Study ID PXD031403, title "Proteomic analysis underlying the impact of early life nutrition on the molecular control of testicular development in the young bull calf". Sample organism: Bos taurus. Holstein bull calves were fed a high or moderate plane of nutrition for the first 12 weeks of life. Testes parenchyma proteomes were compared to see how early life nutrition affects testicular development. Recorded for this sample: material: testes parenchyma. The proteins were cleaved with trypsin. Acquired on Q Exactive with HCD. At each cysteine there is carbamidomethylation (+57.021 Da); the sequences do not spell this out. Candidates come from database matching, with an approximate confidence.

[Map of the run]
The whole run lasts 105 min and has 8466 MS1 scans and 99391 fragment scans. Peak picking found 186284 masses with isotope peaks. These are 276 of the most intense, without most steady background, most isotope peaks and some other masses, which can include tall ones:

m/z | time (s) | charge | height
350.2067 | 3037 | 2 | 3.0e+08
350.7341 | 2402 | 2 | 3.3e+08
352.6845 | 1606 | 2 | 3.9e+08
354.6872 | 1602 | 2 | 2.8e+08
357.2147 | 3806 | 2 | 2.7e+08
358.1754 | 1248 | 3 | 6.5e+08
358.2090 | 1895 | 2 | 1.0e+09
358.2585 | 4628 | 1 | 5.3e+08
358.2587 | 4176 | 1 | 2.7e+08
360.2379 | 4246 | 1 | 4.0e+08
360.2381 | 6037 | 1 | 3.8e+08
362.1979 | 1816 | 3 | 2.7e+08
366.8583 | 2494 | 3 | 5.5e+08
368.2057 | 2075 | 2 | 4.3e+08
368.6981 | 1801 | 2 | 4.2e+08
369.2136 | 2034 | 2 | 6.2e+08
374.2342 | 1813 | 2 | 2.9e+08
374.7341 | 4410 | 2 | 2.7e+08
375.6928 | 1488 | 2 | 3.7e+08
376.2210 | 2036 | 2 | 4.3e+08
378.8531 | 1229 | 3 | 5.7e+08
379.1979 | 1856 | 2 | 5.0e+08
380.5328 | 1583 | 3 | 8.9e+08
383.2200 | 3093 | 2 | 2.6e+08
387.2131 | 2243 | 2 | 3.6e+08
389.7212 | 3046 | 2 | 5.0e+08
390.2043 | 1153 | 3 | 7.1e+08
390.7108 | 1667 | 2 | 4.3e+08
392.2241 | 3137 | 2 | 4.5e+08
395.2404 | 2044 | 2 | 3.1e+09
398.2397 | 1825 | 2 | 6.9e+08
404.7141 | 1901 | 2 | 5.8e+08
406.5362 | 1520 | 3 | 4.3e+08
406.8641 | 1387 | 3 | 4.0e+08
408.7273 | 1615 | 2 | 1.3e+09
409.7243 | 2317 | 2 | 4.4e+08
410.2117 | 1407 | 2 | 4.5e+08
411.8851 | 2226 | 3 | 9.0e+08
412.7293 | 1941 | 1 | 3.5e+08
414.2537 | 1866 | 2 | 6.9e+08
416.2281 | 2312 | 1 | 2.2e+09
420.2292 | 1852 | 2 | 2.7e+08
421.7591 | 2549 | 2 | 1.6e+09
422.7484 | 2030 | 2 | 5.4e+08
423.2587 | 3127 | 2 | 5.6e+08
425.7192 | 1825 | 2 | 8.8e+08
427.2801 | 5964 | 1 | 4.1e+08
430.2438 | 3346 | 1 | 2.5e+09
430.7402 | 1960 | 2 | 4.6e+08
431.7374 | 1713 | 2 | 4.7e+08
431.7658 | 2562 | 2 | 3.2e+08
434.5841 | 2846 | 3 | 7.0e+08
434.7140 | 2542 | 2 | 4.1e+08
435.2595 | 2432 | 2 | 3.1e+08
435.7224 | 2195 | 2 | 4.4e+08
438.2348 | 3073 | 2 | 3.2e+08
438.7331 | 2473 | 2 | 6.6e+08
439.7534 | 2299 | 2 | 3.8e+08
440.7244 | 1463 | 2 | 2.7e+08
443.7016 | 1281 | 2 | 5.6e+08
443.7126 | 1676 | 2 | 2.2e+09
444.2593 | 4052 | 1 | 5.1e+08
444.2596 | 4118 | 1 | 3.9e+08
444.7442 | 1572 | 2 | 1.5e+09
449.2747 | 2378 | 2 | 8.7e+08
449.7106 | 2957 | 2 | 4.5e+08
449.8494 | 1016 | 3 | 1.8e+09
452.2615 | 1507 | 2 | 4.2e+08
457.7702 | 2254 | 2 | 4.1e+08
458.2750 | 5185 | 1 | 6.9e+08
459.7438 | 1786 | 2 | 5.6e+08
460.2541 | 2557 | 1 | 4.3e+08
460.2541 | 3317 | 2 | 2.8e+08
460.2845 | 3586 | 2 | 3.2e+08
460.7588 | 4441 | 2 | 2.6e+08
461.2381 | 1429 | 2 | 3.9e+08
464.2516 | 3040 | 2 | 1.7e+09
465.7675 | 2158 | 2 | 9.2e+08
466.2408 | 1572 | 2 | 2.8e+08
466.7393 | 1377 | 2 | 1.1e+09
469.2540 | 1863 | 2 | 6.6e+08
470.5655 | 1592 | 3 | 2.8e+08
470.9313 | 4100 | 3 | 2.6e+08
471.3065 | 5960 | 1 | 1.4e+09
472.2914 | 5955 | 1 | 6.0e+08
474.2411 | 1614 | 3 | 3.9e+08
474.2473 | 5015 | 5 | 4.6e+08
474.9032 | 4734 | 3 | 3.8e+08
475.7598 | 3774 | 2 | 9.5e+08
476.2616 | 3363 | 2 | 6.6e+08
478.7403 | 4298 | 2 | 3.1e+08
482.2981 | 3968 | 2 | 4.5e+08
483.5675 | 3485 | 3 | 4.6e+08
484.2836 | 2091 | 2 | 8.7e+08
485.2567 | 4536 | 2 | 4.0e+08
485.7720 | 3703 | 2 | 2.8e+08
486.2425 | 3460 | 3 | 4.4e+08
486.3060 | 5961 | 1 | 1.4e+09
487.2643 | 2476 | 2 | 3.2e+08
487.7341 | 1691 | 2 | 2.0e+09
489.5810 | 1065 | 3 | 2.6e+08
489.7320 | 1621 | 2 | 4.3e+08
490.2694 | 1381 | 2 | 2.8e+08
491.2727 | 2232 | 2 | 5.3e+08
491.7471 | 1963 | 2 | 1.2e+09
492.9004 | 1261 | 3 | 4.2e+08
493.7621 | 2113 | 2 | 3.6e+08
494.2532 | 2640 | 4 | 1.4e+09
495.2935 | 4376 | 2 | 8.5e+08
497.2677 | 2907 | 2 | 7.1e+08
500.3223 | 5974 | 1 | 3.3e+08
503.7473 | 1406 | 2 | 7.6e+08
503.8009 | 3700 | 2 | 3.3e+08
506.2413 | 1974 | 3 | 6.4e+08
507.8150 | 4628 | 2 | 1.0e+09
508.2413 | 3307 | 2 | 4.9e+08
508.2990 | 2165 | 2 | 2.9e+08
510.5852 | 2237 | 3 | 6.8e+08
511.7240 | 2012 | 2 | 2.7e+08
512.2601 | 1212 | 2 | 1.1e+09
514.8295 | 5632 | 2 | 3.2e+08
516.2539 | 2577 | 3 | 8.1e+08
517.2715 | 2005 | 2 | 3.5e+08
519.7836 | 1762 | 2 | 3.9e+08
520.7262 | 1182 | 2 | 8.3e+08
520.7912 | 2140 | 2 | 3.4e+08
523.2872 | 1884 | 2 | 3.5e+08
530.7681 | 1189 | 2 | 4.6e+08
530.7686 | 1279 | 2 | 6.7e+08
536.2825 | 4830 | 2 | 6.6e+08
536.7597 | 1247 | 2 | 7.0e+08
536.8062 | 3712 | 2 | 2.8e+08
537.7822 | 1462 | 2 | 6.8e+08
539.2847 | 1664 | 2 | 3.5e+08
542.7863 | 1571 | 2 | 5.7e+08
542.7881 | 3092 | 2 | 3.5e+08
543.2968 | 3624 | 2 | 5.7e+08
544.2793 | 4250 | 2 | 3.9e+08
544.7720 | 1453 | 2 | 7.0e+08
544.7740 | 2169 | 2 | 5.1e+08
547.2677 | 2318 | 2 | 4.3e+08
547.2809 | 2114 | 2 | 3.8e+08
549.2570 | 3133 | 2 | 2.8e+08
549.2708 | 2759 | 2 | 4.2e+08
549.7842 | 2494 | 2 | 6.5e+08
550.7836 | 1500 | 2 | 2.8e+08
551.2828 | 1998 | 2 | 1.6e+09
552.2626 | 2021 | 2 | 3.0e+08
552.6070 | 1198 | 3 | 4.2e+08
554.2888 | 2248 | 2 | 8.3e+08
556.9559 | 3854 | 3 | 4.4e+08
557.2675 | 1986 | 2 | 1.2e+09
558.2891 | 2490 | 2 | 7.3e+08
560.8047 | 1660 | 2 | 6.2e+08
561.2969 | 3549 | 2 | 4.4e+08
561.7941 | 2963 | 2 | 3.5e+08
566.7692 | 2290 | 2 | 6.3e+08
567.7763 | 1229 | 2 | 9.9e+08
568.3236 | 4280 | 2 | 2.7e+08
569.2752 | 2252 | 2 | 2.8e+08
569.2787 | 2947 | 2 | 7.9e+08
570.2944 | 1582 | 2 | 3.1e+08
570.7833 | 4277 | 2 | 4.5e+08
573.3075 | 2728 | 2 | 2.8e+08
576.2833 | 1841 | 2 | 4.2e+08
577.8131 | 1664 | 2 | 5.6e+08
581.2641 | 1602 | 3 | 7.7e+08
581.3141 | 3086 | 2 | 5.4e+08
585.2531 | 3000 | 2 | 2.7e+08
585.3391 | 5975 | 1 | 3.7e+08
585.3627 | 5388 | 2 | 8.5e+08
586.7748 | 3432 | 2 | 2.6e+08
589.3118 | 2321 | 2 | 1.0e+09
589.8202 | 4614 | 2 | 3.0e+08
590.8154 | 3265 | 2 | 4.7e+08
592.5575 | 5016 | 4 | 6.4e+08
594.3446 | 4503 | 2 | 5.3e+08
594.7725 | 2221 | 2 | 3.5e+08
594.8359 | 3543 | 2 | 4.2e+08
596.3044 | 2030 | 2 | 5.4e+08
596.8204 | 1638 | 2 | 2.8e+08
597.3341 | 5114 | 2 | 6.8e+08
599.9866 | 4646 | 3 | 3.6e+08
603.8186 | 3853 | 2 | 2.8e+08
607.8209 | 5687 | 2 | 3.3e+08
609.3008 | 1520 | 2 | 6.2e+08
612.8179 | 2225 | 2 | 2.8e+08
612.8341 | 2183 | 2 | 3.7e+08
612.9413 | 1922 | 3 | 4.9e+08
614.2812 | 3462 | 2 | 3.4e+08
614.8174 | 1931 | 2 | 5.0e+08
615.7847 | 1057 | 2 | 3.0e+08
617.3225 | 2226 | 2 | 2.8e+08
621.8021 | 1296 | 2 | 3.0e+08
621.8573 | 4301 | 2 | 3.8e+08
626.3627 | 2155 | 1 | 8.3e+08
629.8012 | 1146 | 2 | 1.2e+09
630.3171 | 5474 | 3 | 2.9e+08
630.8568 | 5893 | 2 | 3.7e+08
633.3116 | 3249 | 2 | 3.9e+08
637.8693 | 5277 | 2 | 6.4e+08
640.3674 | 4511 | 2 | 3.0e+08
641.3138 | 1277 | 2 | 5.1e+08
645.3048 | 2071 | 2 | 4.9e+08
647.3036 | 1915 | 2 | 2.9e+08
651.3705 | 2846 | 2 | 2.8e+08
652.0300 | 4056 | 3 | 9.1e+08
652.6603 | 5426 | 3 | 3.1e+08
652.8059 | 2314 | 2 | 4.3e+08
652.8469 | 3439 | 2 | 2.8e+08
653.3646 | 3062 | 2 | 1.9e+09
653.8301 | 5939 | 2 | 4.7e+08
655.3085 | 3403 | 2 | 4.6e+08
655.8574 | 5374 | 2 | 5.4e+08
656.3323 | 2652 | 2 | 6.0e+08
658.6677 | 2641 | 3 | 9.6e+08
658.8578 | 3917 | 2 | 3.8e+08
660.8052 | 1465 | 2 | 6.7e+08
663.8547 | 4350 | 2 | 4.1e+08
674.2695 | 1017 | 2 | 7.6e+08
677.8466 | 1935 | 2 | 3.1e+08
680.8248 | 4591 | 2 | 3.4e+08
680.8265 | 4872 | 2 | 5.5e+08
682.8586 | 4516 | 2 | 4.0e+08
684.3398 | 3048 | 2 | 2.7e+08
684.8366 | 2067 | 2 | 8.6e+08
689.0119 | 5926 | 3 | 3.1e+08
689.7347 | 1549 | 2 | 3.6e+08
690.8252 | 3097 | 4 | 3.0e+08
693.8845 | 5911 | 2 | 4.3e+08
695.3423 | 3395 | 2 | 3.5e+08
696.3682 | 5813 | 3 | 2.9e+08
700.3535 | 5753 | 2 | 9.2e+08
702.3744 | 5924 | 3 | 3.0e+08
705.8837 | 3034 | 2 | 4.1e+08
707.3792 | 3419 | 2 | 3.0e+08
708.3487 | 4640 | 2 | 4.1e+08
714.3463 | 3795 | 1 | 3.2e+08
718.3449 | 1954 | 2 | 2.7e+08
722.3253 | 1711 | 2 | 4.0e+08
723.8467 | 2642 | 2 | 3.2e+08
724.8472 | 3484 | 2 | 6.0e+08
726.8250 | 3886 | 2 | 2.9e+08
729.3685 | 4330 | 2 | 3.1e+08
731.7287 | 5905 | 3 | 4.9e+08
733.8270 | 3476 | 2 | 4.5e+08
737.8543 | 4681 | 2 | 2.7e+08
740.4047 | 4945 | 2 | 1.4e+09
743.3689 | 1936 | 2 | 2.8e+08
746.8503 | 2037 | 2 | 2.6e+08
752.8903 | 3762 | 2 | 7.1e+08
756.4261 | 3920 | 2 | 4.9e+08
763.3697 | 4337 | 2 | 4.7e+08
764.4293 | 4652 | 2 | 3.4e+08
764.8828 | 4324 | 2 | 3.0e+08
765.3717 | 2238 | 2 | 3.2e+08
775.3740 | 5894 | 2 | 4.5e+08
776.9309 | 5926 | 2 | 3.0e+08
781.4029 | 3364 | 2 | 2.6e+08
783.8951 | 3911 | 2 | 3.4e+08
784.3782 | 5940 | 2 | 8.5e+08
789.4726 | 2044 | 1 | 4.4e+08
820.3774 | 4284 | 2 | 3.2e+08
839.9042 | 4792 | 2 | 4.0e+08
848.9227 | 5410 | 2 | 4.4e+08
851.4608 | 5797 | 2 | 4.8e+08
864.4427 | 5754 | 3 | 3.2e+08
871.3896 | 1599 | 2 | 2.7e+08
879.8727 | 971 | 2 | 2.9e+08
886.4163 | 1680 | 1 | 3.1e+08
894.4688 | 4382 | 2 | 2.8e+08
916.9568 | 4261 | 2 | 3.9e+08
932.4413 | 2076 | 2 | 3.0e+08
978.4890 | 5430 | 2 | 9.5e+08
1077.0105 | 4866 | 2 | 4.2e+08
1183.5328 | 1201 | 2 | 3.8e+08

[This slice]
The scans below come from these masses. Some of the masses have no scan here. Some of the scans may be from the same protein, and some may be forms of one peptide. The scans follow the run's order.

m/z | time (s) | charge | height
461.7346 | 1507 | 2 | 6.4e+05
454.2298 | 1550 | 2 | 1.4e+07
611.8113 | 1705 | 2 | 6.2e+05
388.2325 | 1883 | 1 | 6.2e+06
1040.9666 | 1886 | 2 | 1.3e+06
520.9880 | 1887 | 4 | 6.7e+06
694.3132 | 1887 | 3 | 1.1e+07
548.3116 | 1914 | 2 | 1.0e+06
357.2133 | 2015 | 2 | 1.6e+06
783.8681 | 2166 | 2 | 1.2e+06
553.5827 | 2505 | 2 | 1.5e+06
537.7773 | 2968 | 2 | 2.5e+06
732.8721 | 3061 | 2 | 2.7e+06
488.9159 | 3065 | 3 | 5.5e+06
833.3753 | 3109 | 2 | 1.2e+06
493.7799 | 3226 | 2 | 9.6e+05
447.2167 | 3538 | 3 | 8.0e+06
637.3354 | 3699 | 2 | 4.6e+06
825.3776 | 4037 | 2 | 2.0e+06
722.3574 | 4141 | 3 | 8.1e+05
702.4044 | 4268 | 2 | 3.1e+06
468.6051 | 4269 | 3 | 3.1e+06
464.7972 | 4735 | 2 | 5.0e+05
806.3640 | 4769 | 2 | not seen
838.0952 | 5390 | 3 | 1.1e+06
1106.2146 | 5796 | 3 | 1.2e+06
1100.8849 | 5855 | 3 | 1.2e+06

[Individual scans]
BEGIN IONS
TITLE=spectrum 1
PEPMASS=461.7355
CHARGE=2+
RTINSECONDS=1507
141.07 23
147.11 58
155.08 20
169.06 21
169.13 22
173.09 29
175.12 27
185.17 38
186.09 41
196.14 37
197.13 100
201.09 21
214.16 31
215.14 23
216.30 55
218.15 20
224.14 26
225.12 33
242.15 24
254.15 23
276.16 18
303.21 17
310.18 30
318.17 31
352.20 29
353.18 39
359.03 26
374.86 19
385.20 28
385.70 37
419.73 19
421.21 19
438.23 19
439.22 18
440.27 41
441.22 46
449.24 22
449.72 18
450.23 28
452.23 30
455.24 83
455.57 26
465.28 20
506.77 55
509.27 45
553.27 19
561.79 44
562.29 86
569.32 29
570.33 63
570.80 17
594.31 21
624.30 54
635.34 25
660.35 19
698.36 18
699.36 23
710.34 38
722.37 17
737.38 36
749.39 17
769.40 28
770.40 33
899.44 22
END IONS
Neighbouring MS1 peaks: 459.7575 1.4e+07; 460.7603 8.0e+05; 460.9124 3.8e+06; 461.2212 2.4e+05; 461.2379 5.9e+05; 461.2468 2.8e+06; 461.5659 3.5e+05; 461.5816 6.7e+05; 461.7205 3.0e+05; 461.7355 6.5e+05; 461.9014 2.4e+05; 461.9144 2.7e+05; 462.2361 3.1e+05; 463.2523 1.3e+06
Ion assignments:
y1	147.11
y2	218.15
y4	438.23
y5	509.27
y6	624.30
y7	737.38
b2	186.09
y4-NH3	421.21
b2-NH3	169.06
Ranked matches:
- ANLDAGYAK [99%]
Another precursor seems to contribute: QLQLEAEEHRK, charge 3, m/z 460.91; its peaks: b2 242.15, y2 303.21, y3 440.27, y4 569.32, y5 698.36, y6 769.40

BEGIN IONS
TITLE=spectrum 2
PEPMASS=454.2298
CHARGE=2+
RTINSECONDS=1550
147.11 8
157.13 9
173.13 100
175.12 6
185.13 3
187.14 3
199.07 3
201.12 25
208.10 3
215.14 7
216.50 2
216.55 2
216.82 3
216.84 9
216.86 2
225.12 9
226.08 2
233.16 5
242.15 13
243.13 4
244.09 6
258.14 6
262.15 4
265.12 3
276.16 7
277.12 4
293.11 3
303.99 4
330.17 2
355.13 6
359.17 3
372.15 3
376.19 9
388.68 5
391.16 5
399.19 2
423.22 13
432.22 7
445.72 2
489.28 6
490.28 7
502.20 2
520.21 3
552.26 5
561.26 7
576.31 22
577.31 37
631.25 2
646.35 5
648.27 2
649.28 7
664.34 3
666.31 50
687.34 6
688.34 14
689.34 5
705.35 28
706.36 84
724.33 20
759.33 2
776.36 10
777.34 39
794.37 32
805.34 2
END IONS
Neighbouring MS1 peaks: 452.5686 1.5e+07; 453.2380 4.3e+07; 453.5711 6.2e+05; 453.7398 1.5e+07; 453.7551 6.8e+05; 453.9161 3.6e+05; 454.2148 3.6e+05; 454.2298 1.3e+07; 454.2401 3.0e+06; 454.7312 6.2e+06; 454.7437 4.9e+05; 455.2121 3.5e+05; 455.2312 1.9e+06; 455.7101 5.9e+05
Ion assignments:
y1	147.11
y2	276.16
y3	423.22
y4	552.26
y5	666.31
y6	794.37
b2	242.15
y2-H2O	258.14
y5-NH3	649.28
y6-H2O	776.36
y6-NH3	777.34
y6-H2O 2+	388.68
b2-NH3	225.12
p-NH3 2+	445.72
QNE internal	372.15
NEF internal	391.16
NEFE internal	520.21
Ranked matches:
- IQNEFEK [98%]
Another precursor seems to contribute: SLESINSR, charge 2, m/z 453.24; its peaks: y1 175.12, b2 201.12, y2 262.15, b3 330.17, y3 376.19, y4 489.28, y5 576.31, y6 705.35

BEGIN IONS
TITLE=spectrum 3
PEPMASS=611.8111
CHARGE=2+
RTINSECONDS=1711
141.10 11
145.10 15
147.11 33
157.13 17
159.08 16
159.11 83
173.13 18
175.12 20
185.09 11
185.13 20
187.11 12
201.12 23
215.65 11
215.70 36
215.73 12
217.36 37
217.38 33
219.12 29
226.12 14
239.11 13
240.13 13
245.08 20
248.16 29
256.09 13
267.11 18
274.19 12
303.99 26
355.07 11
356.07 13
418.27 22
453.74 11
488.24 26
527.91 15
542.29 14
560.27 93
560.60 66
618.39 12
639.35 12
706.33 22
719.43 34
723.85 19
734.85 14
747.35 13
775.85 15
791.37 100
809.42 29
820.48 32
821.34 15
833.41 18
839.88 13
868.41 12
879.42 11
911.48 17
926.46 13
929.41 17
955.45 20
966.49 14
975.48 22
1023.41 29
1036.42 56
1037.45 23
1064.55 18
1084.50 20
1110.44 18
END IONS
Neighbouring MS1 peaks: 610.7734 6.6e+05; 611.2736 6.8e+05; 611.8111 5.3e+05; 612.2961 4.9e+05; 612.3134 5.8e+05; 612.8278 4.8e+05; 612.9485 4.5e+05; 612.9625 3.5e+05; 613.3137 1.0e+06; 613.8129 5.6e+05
Ion assignments:
y1	147.11
y2	248.16
y4	418.27
y6	618.39
y7	719.43
y8	820.48
y10	1064.55
b2	159.08
b10	975.48
b3-H2O	256.09
Ranked matches:
- ASDETTTVGITK [99%]

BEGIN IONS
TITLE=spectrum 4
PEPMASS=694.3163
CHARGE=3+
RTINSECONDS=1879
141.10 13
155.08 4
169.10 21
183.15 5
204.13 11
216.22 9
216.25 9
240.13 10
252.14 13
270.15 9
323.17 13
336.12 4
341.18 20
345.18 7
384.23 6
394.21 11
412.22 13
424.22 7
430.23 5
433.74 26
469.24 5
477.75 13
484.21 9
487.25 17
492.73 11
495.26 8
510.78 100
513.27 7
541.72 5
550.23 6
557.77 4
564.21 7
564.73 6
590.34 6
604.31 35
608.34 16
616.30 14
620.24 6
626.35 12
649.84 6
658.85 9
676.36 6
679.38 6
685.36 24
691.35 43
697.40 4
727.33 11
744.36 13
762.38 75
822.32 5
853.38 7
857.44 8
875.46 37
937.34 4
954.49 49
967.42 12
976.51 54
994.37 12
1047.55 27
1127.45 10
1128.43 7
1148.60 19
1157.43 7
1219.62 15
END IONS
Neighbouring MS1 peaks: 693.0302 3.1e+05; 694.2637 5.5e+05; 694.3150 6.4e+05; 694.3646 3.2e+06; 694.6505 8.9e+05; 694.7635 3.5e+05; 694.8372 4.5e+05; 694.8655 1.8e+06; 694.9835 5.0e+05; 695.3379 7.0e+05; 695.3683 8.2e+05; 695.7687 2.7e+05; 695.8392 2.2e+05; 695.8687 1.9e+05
Ion assignments:
y2	204.13
y4	430.23
y5	487.25
y6	616.30
y7	744.36
y8	857.44
y9	954.49
y9 2+	477.75
y10 2+	557.77
b7	853.38
b8	967.42
b8 2+	484.21
b9	1127.45
y4-H2O	412.22
y5-H2O	469.24
y7-NH3	727.33
Ranked matches:
- KHDEDIDNCPLQEGPEGK [99%]
Another precursor seems to contribute: APATATLASPGSTSR, charge 2, m/z 694.37; its peaks: b2 169.10, b3 240.13, b4 341.18, b6 513.27, y6 604.31, b7 626.35, y8 762.38, y9 875.46, y10 976.51, y11 1047.55, y12 1148.60

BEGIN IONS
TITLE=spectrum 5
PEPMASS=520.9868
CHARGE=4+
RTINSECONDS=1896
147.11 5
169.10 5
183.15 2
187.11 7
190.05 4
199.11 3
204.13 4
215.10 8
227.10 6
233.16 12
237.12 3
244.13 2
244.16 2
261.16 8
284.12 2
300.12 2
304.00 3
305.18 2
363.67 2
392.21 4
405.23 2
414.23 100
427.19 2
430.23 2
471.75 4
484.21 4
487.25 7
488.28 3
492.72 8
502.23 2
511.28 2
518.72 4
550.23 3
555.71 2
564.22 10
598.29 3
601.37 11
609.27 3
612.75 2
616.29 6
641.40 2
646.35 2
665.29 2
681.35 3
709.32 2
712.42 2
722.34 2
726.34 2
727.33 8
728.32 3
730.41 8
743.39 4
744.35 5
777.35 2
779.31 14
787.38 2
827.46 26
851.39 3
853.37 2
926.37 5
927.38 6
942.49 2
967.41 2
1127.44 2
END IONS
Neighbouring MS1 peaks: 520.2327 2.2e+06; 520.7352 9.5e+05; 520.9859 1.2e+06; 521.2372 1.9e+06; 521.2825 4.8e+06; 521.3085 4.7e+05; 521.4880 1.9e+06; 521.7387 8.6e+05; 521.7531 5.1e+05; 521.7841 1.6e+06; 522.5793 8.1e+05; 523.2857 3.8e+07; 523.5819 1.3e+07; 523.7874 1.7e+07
The same neutral mass as scan 4, in a different charge state and at about the same time. Recurring here: that scan's b8, b8 2+, b9, y2, y4, y5, y6 and y7.
Ion assignments:
y1	147.11
y2	204.13
y4	430.23
y5	487.25
y5 2+	244.13
y6	616.29
y7	744.35
b7	853.37
b7 2+	427.19
b8	967.41
b8 2+	484.21
b9	1127.44
b9 2+	564.22
b10 2+	612.75
y2-NH3	187.11
y6-H2O	598.29
y7-H2O	726.34
y7-NH3	727.33
y7-H2O 2+	363.67
y14-H2O 2+	777.35
b9-NH3 2+	555.71
EGP internal	284.12
Ranked matches:
- KHDEDIDNCPLQEGPEGK [99%]

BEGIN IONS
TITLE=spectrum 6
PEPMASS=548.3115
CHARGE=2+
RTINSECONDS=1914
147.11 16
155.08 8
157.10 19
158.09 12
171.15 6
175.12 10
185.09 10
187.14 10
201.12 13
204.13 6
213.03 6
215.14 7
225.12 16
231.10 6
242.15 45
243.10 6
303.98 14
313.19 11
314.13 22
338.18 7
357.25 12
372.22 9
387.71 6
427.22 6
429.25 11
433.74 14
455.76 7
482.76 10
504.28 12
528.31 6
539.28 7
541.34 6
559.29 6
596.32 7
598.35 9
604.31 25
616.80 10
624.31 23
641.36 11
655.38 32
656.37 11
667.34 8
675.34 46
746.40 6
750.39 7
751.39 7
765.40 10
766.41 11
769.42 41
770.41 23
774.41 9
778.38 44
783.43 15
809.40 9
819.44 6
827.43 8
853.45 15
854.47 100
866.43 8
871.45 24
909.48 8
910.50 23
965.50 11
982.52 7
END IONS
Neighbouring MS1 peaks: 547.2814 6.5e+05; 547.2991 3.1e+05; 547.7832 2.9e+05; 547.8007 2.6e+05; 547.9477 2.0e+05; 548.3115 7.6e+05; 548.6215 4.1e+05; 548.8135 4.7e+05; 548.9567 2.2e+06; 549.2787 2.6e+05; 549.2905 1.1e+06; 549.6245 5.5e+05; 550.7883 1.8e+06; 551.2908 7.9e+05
Ion assignments:
y1	147.11
y3	357.25
y5	541.34
y6	598.35
y7	655.38
y8	783.43
y9	854.47
y10	982.52
b2	242.15
b3	313.19
y8-NH3	766.41
y10-NH3	965.50
y10-H2O 2+	482.76
b2-NH3	225.12
Ranked matches:
- LQAQGGPSPLK [99%]
Another precursor seems to contribute: IRELEETVAGERDK, charge 3, m/z 548.96; its peaks: y5 604.31, b5 641.36, y6 675.34, b6 770.41, y7 774.41, b7 871.45

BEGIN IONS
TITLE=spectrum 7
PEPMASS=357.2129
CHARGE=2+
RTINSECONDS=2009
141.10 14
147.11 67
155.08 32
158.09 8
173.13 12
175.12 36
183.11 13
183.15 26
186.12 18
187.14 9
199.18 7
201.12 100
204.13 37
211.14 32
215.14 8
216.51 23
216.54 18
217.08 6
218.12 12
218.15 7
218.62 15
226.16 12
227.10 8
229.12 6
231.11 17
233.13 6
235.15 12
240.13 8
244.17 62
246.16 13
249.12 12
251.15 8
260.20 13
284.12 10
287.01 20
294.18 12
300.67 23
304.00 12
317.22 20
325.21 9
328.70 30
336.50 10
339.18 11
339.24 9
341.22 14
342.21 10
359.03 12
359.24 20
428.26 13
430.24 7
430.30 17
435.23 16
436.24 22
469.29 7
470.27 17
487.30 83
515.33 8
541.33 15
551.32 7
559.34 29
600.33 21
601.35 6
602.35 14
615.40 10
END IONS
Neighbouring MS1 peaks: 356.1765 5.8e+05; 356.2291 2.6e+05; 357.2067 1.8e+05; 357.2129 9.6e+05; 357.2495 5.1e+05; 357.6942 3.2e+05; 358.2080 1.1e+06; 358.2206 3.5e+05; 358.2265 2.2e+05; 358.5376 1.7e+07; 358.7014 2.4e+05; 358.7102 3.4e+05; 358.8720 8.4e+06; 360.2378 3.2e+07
Ion assignments:
y1	147.11
y2	204.13
y3	317.22
y4	430.30
y5	559.34
y6 2+	328.70
b2	155.08
b3	284.12
y2-H2O	186.12
y5-H2O	541.33
Ranked matches:
- GPELLGK [99%]

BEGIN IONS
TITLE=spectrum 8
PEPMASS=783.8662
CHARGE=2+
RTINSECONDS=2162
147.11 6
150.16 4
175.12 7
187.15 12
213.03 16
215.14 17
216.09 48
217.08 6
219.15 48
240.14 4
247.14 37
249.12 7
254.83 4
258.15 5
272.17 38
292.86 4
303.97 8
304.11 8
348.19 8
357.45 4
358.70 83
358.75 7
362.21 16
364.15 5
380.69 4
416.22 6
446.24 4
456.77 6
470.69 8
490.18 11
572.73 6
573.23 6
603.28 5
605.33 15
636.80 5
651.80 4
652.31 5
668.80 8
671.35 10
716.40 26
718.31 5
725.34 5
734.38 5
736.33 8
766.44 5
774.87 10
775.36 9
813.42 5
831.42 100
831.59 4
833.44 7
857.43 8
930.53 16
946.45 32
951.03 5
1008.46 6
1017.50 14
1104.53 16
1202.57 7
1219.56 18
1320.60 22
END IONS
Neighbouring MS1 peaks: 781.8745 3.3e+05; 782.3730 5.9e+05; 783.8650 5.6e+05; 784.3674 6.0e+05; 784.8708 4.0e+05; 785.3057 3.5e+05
Ion assignments:
y1	147.11
y3	362.21
y6	605.33
y7	734.38
y8	831.42
y8 2+	416.22
y9	946.45
y10	1017.50
y11	1104.53
y12	1219.56
y13	1320.60
b2	247.14
b3	348.19
b7	736.33
y2-NH3	258.15
y8-H2O	813.42
y13-H2O 2+	651.80
y14-H2O 2+	725.34
b6-H2O	603.28
b7-H2O	718.31
a2	219.15
p-H2O 2+	774.87
p-NH3 2+	775.36
TD internal	217.08
FT internal	249.12
TDS internal	304.11
FTD internal	364.15
y13-H2O 2+ M+1	652.31
Ranked matches:
- VFTDSADPEGSVSQK [99%]

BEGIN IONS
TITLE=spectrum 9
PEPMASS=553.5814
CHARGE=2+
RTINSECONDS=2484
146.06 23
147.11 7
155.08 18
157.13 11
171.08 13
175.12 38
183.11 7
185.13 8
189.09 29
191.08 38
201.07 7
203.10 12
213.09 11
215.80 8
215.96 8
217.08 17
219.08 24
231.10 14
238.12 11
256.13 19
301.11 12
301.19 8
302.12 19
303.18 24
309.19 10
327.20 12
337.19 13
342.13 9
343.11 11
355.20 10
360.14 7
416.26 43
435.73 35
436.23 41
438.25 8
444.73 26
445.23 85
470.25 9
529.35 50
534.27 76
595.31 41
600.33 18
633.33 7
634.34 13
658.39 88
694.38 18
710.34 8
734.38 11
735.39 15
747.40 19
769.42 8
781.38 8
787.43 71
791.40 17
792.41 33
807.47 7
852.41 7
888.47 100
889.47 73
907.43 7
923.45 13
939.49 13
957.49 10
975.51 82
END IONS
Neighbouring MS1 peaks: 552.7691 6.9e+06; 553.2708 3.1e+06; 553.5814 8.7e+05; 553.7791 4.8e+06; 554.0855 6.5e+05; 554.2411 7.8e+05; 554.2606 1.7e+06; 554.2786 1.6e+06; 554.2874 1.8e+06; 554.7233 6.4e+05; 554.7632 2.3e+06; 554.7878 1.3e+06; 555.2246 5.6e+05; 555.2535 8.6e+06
Ion assignments: no assignments
Ranked matches: not identified
Seems to contain ions of: MSTEEIIQR, charge 2, m/z 553.78; its peaks: y1 175.12, b2 219.08, y2 303.18, y3 416.26, y5 658.39, y6 787.43, y7 888.47, y8 975.51

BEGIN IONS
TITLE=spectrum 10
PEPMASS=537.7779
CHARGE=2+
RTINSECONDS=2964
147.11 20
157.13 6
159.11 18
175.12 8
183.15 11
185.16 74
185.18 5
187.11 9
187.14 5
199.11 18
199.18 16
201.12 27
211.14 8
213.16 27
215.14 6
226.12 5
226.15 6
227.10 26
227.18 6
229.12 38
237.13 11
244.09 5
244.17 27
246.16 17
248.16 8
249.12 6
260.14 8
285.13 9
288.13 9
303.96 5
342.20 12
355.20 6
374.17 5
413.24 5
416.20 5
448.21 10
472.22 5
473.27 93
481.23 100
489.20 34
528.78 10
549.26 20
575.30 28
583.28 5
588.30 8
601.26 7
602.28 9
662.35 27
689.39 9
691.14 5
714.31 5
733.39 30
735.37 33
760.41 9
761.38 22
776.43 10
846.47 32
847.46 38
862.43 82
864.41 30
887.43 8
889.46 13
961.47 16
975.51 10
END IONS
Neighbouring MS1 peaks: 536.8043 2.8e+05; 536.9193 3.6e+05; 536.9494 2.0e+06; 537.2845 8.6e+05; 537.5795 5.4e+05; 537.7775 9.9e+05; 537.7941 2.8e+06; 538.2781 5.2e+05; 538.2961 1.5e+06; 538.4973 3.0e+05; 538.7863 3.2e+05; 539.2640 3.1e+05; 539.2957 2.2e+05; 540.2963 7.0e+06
Ion assignments:
y1	147.11
y2	248.16
y5	473.27
y6	588.30
y7	735.37
y8	864.41
y9	961.47
y9 2+	481.23
b2	211.14
b5	602.28
a2	183.15
PGA internal	226.12
PEF internal	374.17
PEFD internal	489.20
Ranked matches:
- IPEFDPGATK [99%]
Another precursor seems to contribute: VELALTSDAR, charge 2, m/z 537.79; its peaks: y1 175.12, b2 229.12, y2 246.16, b3 342.20, b4 413.24, y4 448.21, y5 549.26, y6 662.35, y7 733.39, y8 846.47, y9 975.51

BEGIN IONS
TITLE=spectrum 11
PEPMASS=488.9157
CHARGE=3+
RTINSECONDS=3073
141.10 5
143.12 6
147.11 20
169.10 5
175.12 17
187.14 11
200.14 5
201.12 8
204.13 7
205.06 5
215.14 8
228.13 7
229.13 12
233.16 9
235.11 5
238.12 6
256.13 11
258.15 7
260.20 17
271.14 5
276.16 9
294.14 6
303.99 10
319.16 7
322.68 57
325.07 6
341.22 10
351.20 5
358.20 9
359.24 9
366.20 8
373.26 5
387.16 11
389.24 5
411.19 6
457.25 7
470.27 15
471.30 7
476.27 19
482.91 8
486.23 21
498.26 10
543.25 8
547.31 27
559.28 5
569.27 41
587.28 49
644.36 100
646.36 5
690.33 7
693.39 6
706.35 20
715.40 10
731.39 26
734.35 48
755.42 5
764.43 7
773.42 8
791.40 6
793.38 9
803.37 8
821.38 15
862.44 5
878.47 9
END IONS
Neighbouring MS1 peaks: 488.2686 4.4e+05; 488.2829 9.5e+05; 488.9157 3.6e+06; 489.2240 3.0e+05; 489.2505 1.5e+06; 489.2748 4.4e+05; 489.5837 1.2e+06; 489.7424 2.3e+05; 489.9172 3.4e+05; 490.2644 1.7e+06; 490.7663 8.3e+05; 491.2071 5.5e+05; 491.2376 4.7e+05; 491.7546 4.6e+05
Ion assignments:
y1	147.11
y2	276.16
y3	389.24
y4	476.27
y5	547.31
y6	644.36
y6 2+	322.68
y7	731.39
y7 2+	366.20
y8	878.47
b3	387.16
b4	486.23
b5	587.28
b5 2+	294.14
b6	734.35
b7	821.38
b7 2+	411.19
y2-H2O	258.15
b4-NH3 2+	235.11
b5-H2O	569.27
b7-H2O	803.37
a5	559.28
a6	706.35
a7	793.38
p-H2O 3+	482.91
PA-CO internal	141.10
PA internal	169.10
VT internal	201.12
SPA-H2O internal	238.12
SPA internal	256.13
PASIE internal	498.26
Ranked matches:
- DRDVTFSPASIEK [99%]

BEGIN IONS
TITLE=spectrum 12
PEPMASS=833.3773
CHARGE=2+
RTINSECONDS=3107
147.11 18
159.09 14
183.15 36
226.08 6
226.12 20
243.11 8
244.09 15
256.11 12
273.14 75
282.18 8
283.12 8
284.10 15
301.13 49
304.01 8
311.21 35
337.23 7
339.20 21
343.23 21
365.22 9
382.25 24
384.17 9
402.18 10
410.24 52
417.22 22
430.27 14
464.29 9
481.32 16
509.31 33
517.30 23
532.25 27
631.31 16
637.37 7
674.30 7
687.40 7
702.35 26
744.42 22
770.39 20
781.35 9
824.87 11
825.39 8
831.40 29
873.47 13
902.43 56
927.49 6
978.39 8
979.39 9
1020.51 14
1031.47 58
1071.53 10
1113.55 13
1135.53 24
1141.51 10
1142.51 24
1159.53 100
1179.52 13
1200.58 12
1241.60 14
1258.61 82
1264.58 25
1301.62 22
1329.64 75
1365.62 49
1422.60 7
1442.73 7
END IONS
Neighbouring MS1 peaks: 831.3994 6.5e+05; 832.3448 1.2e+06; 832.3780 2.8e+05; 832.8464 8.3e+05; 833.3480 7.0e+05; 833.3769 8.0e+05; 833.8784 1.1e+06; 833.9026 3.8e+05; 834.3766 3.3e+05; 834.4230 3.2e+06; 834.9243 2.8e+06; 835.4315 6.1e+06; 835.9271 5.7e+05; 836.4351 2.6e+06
Ion assignments:
y1	147.11
y3	343.23
y4	430.27
y5	517.30
y7	687.40
y8	744.42
y9	873.47
y10	1020.51
y11	1135.53
y12	1264.58
y13	1365.62
b2	301.13
b3	402.18
y11-CH4SO	1071.53
y12-CH4SO	1200.58
y13-CH4SO	1301.62
y13-H2O 2+	674.30
b2-H2O	283.12
b2-NH3	284.10
b3-H2O	384.17
a2	273.14
p-NH3 2+	824.87
EGG-H2O internal	226.08
EGG internal	244.09
W immonium	159.09
Ranked matches:
- NWTEDM[Oxidation]EGGISSPVK [99%]

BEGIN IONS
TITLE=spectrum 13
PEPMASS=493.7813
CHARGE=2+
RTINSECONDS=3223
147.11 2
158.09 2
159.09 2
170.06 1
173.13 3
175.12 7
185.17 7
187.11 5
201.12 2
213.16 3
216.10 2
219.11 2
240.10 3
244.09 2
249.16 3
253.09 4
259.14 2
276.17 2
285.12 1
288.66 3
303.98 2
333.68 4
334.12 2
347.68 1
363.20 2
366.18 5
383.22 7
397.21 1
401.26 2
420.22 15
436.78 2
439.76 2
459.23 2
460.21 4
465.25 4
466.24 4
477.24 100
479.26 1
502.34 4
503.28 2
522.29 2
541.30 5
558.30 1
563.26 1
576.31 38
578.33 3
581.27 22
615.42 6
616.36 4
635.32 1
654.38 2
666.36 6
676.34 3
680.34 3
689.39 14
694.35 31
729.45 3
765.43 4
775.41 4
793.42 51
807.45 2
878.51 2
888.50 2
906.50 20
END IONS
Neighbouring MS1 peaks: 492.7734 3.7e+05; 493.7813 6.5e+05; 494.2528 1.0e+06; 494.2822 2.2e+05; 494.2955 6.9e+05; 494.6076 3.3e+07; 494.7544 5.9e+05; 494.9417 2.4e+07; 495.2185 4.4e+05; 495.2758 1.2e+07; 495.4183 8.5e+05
Ion assignments:
y1	147.11
y4	503.28
y5	616.36
y6	729.45
b2-H2O	240.10
Ranked matches:
- EQILDQLK [90%]
Another precursor seems to contribute: SQIHDIVLVGGSTR, charge 3, m/z 494.61; its peaks: y1 175.12, b2 216.10, y2 276.17, y3 363.20, y4 420.22, b4 466.24, y5 477.24, y6 576.31, b5 581.27, y7 689.39, b6 694.35, b7 793.42, b8 906.50

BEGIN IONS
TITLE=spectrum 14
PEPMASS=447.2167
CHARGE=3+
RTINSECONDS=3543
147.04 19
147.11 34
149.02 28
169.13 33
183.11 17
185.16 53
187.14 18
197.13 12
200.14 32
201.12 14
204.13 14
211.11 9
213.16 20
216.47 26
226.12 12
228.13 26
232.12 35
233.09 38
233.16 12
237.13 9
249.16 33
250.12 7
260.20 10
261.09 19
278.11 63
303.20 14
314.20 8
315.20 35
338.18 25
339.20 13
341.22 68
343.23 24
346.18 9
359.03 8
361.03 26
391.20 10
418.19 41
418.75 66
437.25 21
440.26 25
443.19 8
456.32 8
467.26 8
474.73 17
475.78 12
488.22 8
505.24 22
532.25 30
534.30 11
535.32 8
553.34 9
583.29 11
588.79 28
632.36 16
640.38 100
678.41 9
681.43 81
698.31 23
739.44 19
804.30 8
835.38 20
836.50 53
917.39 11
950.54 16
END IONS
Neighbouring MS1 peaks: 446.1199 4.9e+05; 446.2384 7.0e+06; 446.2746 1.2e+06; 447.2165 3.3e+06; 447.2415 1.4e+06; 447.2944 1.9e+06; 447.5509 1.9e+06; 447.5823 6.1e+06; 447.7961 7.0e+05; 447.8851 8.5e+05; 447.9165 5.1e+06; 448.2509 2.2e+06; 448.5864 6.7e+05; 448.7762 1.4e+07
Ion assignments:
y1	147.11
y2	260.20
y4	583.29
y5	698.31
y6	835.38
y6 2+	418.19
y7 2+	474.73
y8 2+	532.25
y9 2+	588.79
b7	917.39
a2	249.16
Ranked matches:
- YLDLHDCYLK [99%]
Another precursor seems to contribute: YNINPVSLHVGK, charge 3, m/z 447.58; its peaks: y2 204.13, b2 278.11, y3 303.20, b3 391.20, y4 440.26, b4 505.24, y5 553.34, y6 640.38, y7 739.44, y8 836.50, y9 950.54

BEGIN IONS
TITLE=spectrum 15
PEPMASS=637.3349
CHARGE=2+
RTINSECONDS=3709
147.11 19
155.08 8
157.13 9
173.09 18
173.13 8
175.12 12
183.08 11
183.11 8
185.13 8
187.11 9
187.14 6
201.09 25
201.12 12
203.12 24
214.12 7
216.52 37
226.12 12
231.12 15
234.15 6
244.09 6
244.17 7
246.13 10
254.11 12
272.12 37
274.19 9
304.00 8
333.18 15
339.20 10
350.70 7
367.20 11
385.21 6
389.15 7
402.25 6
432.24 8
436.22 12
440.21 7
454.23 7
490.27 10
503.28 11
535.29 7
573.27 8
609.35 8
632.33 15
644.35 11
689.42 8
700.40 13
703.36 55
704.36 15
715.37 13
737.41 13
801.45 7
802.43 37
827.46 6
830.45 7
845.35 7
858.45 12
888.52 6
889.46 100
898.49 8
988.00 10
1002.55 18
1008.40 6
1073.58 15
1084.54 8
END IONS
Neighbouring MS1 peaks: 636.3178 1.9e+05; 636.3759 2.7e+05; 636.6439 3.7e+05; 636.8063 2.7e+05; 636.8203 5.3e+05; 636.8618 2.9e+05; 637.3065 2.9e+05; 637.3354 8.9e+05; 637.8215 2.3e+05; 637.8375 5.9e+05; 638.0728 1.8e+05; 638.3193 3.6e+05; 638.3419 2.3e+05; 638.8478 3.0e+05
Ion assignments:
y1	147.11
y3	333.18
y4	432.24
y5	503.28
y6	632.33
y7	703.36
y8	802.43
y9	889.46
y10	1002.55
y11	1073.58
b2	201.09
b3	272.12
b4	385.21
b2-H2O	183.08
b3-H2O	254.11
b4-H2O	367.20
b5-H2O	454.23
a2	173.09
AL-CO internal	157.13
LS-CO internal	173.13
LS-H2O internal	183.11
AL internal	185.13
SV internal	187.11
LS internal	201.12
Ranked matches:
- EAALSVAEAVADK [99%]

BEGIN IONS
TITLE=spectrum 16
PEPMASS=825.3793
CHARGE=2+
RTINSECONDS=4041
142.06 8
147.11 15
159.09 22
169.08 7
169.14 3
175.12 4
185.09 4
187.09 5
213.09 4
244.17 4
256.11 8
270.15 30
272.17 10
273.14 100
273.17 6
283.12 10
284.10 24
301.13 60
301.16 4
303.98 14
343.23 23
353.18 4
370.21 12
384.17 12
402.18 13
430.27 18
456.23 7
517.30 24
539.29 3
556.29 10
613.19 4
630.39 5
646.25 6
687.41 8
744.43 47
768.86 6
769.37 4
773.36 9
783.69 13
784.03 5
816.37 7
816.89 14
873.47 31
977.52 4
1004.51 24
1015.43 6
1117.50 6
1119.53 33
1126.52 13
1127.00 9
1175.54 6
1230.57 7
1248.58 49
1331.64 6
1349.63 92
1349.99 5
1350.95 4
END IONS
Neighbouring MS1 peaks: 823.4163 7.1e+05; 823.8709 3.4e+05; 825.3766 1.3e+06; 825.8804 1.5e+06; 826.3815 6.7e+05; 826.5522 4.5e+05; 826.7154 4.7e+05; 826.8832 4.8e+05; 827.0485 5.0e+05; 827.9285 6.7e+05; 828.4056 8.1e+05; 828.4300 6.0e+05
Compared with scan 12, this peptide measures about 16.00 Da lighter. The peaks in common include scan 12's b3, y1, y3, y4, y5, y7, y8 and y9. Shifted by that mass: that scan's y10 to 1004.51, y11 to 1119.53, y12 to 1248.58, y13 to 1349.63.
Ion assignments:
y1	147.11
y3	343.23
y4	430.27
y5	517.30
y6	630.39
y7	687.41
y8	744.43
y9	873.47
y10	1004.51
y11	1119.53
y12	1248.58
y13	1349.63
b2	301.13
b3	402.18
b5	646.25
y12-H2O	1230.57
y13-H2O	1331.64
b2-H2O	283.12
b2-NH3	284.10
b3-H2O	384.17
a2	273.14
p-H2O 2+	816.37
SP internal	185.09
W immonium	159.09
Ranked matches:
- NWTEDMEGGISSPVK [99%]

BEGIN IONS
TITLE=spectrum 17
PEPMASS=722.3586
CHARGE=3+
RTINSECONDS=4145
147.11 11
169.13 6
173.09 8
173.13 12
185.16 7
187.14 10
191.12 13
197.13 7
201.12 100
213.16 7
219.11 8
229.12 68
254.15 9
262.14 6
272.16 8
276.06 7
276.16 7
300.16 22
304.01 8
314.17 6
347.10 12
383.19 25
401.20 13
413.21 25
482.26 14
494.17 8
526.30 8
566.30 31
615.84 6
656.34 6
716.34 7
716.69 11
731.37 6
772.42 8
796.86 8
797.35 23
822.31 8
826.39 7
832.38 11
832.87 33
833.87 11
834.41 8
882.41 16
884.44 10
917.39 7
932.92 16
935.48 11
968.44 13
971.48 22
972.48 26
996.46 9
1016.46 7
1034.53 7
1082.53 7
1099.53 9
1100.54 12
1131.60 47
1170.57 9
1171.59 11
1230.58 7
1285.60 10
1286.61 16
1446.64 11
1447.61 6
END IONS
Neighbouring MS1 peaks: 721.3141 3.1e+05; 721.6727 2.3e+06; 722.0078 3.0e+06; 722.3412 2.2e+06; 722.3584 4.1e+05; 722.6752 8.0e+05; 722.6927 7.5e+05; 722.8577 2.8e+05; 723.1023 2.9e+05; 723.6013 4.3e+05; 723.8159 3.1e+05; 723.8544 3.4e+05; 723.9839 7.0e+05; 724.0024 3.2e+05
Ion assignments:
y1	147.11
y2	262.14
y8	935.48
y10	1131.60
y10 2+	566.30
y11 2+	615.84
y14 2+	772.42
b3	347.10
b4	494.17
b7	822.31
b11	1230.58
b8-H2O	917.39
b9-H2O	1016.46
p-NH3 3+	716.69
AEI internal	314.17
Ranked matches:
- Q[Deamidated]GCFQAEIVPVTTTVRDDK [95%]

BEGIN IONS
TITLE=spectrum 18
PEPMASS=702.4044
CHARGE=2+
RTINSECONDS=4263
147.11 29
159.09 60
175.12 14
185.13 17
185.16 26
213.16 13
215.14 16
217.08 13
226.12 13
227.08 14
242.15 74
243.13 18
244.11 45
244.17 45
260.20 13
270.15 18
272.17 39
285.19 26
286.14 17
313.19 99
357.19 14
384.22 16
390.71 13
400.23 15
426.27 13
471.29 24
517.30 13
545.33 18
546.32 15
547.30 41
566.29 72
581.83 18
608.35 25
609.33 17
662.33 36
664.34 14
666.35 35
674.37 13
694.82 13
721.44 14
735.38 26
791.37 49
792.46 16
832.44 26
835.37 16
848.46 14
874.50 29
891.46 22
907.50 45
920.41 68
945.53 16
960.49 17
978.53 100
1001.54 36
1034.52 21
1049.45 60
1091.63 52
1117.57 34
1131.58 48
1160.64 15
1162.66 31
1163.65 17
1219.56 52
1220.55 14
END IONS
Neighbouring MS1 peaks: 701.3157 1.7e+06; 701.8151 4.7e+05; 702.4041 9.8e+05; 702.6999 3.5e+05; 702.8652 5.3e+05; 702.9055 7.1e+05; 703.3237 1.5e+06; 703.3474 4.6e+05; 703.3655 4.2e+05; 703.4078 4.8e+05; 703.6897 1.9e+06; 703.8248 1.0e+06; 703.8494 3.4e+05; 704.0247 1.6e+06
Ion assignments:
y1	147.11
y2	244.17
y5	471.29
y6	608.35
y7	721.44
y9	907.50
y10	978.53
y11	1091.63
y11 2+	546.32
y12	1162.66
y12 2+	581.83
b3	242.15
b4	313.19
b5	426.27
b13	1160.64
a4	285.19
Ranked matches:
- GAIAIADAIHGGLPK [99%]
Another precursor seems to contribute: WGLEEEDFQPR, charge 2, m/z 703.32; its peaks: y1 175.12, b2 244.11, y2 272.17, b3 357.19, y3 400.23, y4 547.30, y5 662.33, y6 791.37, y7 920.41, y8 1049.45, y10 1219.56

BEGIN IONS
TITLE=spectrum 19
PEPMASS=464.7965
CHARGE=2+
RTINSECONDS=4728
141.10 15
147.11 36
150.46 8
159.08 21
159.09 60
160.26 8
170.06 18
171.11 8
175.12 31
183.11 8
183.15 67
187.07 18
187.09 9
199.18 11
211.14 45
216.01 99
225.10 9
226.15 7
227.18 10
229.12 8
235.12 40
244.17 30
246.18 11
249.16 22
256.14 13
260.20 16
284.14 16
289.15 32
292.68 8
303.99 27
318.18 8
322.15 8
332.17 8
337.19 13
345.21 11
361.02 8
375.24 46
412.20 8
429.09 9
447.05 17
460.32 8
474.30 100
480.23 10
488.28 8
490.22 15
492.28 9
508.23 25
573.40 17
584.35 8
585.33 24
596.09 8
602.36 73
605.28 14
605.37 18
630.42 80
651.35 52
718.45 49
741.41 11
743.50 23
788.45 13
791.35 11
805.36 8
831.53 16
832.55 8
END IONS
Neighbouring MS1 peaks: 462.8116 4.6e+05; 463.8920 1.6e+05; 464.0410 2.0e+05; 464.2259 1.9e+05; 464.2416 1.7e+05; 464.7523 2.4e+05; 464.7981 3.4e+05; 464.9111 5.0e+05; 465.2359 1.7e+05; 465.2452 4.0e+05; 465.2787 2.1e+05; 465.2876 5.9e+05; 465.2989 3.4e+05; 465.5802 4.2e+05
Ion assignments:
y1	147.11
y2	244.17
y3	345.21
y4	492.28
y5	605.37
y6	718.45
y7	831.53
b2	211.14
y2-H2O	226.15
a2	183.15
Ranked matches:
- PLIIFTPK [99%]

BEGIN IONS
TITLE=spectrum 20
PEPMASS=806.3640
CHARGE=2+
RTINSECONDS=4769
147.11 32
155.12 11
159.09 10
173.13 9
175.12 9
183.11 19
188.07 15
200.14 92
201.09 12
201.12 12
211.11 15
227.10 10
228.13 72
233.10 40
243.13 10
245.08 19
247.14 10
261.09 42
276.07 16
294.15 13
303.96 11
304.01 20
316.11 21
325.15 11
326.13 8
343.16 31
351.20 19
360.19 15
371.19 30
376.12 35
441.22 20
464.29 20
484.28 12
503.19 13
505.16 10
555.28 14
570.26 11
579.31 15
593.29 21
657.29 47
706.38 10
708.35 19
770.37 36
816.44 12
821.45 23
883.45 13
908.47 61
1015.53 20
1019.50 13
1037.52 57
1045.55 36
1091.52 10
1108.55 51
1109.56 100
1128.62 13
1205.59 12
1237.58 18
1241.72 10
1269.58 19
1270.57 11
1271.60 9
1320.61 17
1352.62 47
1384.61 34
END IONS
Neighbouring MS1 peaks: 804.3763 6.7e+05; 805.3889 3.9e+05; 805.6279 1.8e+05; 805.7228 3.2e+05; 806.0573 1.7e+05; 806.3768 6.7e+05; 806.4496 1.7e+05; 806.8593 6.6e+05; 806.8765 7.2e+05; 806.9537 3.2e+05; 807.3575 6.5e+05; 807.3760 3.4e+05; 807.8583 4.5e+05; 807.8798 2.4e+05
Ion assignments: no assignments
Ranked matches: no peptide assigned
Seems to contain ions of: NLDCPELISEFM[Oxidation]K, charge 2, m/z 806.37; its peaks: y1 147.11, b2 228.13, y2 294.15, b3 343.16, y3 441.22, b4 503.19, y4 570.26, y5 657.29, y7 883.45, y9 1109.56, y10 1269.58, y11 1384.61

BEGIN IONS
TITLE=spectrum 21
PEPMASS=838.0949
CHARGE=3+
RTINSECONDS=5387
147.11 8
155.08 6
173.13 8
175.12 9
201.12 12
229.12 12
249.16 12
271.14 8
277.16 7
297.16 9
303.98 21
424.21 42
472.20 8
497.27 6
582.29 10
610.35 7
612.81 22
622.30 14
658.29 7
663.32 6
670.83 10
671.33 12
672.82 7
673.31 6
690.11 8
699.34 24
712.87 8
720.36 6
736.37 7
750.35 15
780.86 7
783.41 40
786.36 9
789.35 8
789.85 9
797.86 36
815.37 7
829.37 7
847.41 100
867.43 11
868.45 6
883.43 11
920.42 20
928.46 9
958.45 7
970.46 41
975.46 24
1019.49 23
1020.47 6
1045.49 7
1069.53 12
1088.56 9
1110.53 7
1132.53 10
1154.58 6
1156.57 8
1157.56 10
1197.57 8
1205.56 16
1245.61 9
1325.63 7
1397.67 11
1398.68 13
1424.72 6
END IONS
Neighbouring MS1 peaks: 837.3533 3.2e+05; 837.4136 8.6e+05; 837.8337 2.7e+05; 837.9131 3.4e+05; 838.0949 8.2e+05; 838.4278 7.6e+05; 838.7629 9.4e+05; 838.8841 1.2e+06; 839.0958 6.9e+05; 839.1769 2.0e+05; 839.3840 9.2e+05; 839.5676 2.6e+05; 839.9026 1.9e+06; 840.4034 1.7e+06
Ion assignments:
y1	175.12
y6	622.30
y8	750.35
y9	847.41
y9 2+	424.21
y10	975.46
y11	1088.56
y23 2+	1156.57
b2	201.12
b5	497.27
b6	610.35
b11	1154.58
b13	1325.63
b14	1424.72
y9-CH4SO	783.41
y10-NH3	958.45
y14-NH3 2+	671.33
y15-H2O 2+	720.36
a2	173.13
VGN internal	271.14
PAQ internal	297.16
PAQLGD internal	582.29
Ranked matches:
- LSPAQLGDICVGNVLQPGAGATM[Oxidation]AR [90%]
Another precursor seems to contribute: DLDQWVEQLNECK, charge 2, m/z 838.88; its peaks: y1 147.11, b2 229.12, b4 472.20, b5 658.29, y7 920.42, y8 1019.49, y9 1205.56

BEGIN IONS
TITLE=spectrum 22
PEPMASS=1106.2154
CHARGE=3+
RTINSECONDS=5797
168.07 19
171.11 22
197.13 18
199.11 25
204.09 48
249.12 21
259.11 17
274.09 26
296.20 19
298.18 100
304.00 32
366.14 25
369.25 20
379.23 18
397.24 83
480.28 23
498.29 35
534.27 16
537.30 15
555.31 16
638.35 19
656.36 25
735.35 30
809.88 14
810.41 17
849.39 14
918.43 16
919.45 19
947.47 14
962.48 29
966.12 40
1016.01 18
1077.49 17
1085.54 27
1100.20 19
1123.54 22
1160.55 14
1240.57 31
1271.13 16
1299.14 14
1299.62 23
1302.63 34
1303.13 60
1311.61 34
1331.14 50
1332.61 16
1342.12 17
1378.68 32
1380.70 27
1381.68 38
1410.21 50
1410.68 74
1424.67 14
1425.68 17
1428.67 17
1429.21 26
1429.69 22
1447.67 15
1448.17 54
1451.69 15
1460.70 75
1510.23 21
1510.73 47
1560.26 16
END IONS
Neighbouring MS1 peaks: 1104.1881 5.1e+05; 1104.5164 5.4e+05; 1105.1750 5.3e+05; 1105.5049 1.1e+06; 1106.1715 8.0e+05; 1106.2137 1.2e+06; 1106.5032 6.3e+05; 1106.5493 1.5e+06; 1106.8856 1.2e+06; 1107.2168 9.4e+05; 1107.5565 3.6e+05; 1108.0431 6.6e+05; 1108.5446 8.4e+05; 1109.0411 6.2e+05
Ion assignments:
y7	735.35
y8	849.39
y9	962.48
y10	1077.49
y11	1240.57
y12	1311.61
y13	1424.67
y15 2+	809.88
y21 2+	1123.54
y24 2+	1302.63
y25 2+	1331.14
y26 2+	1381.68
y28 2+	1460.70
y29 2+	1510.23
b2	199.11
b3	298.18
b4	397.24
b5	498.29
b6	555.31
b7	656.36
y25-CH4SO 2+	1299.14
y28-H2O 2+	1451.69
b4-H2O	379.23
b5-H2O	480.28
b6-H2O	537.30
b7-H2O	638.35
b28-H2O 2+	1410.21
b28-NH3 2+	1410.68
a2	171.11
a4	369.25
p-H2O 3+	1100.20
PV internal	197.13
PVV internal	296.20
y24 2+ M+1	1303.13
y13 M+1	1425.68
y29 2+ M+1	1510.73
Ranked matches:
- TPVVTGTGPNFSLGELQGHLAYDLNPASTGM[Oxidation]R [99%]

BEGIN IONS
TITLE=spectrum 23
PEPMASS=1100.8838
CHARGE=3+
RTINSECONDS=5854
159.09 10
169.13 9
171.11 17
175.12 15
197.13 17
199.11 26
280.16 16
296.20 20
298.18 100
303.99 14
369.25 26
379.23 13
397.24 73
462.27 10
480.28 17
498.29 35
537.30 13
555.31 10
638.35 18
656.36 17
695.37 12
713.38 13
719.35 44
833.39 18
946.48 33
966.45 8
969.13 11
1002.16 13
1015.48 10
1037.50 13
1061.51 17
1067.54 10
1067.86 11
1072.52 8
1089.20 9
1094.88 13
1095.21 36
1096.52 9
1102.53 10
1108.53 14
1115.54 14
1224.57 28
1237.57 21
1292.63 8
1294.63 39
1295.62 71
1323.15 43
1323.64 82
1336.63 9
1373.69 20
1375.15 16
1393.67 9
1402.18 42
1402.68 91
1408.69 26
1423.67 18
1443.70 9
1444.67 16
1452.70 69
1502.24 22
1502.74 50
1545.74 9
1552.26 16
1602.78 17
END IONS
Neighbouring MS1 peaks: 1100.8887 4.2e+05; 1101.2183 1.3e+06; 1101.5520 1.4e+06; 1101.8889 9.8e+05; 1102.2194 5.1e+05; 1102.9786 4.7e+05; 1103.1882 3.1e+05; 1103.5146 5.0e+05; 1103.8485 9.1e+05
Relative to scan 22, this peptide measures about 15.99 Da lighter. Recurring here: scan 22's b2, b3, b4, b5, b6 and b7. Shifted by that mass: that scan's y7 to 719.35, y8 to 833.39, y9 to 946.48, y10 to 1061.51, y11 to 1224.57.
Ion assignments:
y1	175.12
y7	719.35
y8	833.39
y9	946.48
y10	1061.51
y11	1224.57
y12	1295.62
y13	1408.69
y14	1545.74
y15	1602.78
y19 2+	1015.48
y21 2+	1115.54
y24 2+	1294.63
y25 2+	1323.15
y27 2+	1402.18
y28 2+	1452.70
y29 2+	1502.24
b2	199.11
b3	298.18
b4	397.24
b5	498.29
b6	555.31
b7	656.36
b8	713.38
y27-NH3 2+	1393.67
y28-H2O 2+	1443.70
b3-H2O	280.16
b4-H2O	379.23
b5-H2O	480.28
b6-H2O	537.30
b7-H2O	638.35
b8-H2O	695.37
a2	171.11
a4	369.25
p-H2O 3+	1094.88
p-NH3 3+	1095.21
PV-CO internal	169.13
PV internal	197.13
PVV internal	296.20
y25 2+ M+1	1323.64
y27 2+ M+1	1402.68
y29 2+ M+1	1502.74
Ranked matches:
- TPVVTGTGPNFSLGELQGHLAYDLNPASTGMR [99%]

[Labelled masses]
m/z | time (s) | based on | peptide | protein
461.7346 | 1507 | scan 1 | ANLDAGYAK | SLC12A9
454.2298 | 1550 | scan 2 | IQNEFEK | SF3A3
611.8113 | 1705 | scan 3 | ASDETTTVGITK | ZC3H11A
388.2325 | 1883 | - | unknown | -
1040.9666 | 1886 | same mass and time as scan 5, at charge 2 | KHDEDIDNCPLQEGPEGK | Probable cystatin-15 (Q2NKZ5)
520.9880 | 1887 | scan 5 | KHDEDIDNCPLQEGPEGK | Probable cystatin-15 (Q2NKZ5)
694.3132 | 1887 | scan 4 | KHDEDIDNCPLQEGPEGK | Probable cystatin-15 (Q2NKZ5)
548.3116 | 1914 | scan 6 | LQAQGGPSPLK | ADGRG1
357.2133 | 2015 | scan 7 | GPELLGK | RCOR3
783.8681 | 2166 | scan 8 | VFTDSADPEGSVSQK | TMEM123
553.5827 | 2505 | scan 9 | unknown | -
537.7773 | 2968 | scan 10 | IPEFDPGATK | RCOR3
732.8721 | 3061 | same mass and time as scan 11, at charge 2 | DRDVTFSPASIEK | MANF
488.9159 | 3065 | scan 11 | DRDVTFSPASIEK | MANF
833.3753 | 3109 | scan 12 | NWTEDM[Oxidation]EGGISSPVK | NFIC
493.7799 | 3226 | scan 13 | EQILDQLK | VPS13C
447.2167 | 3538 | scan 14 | YLDLHDCYLK | SF3A3
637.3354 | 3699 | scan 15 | EAALSVAEAVADK | RANGAP1
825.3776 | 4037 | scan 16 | NWTEDMEGGISSPVK | NFIC
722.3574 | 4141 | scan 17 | Q[Deamidated]GCFQAEIVPVTTTVRDDK | ACAA1
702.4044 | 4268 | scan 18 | GAIAIADAIHGGLPK | RANGAP1
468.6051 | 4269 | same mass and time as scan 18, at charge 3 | GAIAIADAIHGGLPK | RANGAP1
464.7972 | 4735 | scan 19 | PLIIFTPK | OGDH
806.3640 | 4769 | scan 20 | unknown | -
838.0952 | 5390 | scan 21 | LSPAQLGDICVGNVLQPGAGATM[Oxidation]AR | ACAA1
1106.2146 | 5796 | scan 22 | TPVVTGTGPNFSLGELQGHLAYDLNPASTGM[Oxidation]R | NFIC
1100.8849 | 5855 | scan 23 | TPVVTGTGPNFSLGELQGHLAYDLNPASTGMR | NFIC

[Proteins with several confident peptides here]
- Scans 2 and 14: 2 peptides of Splicing factor 3a subunit 3 (SF3A3, Q3SWY7). These scans cover residues 139-148 and 213-219 of its 501 residues.
- Scans 7 and 10: 2 peptides of REST corepressor 3 (RCOR3, A0A3Q1M266). These scans cover residues 8-14 and 70-79 of its 512 residues.
- Scans 12, 16, 22 and 23: 2 peptides of Nuclear factor 1 (NFIC, A0AAA9TBG7). These scans cover residues 259-290 and 334-348 of its 528 residues.
- Scans 15 and 18: 2 peptides of Ran GTPase-activating protein 1 (RANGAP1, A0A3Q1NF03). These scans cover residues 312-326 and 340-352 of its 617 residues.
- Scans 17 and 21: 2 peptides of Acetyl-CoA acyltransferase 1 (ACAA1, Q3ZC41). These scans cover residues 78-102 and 216-234 of its 424 residues.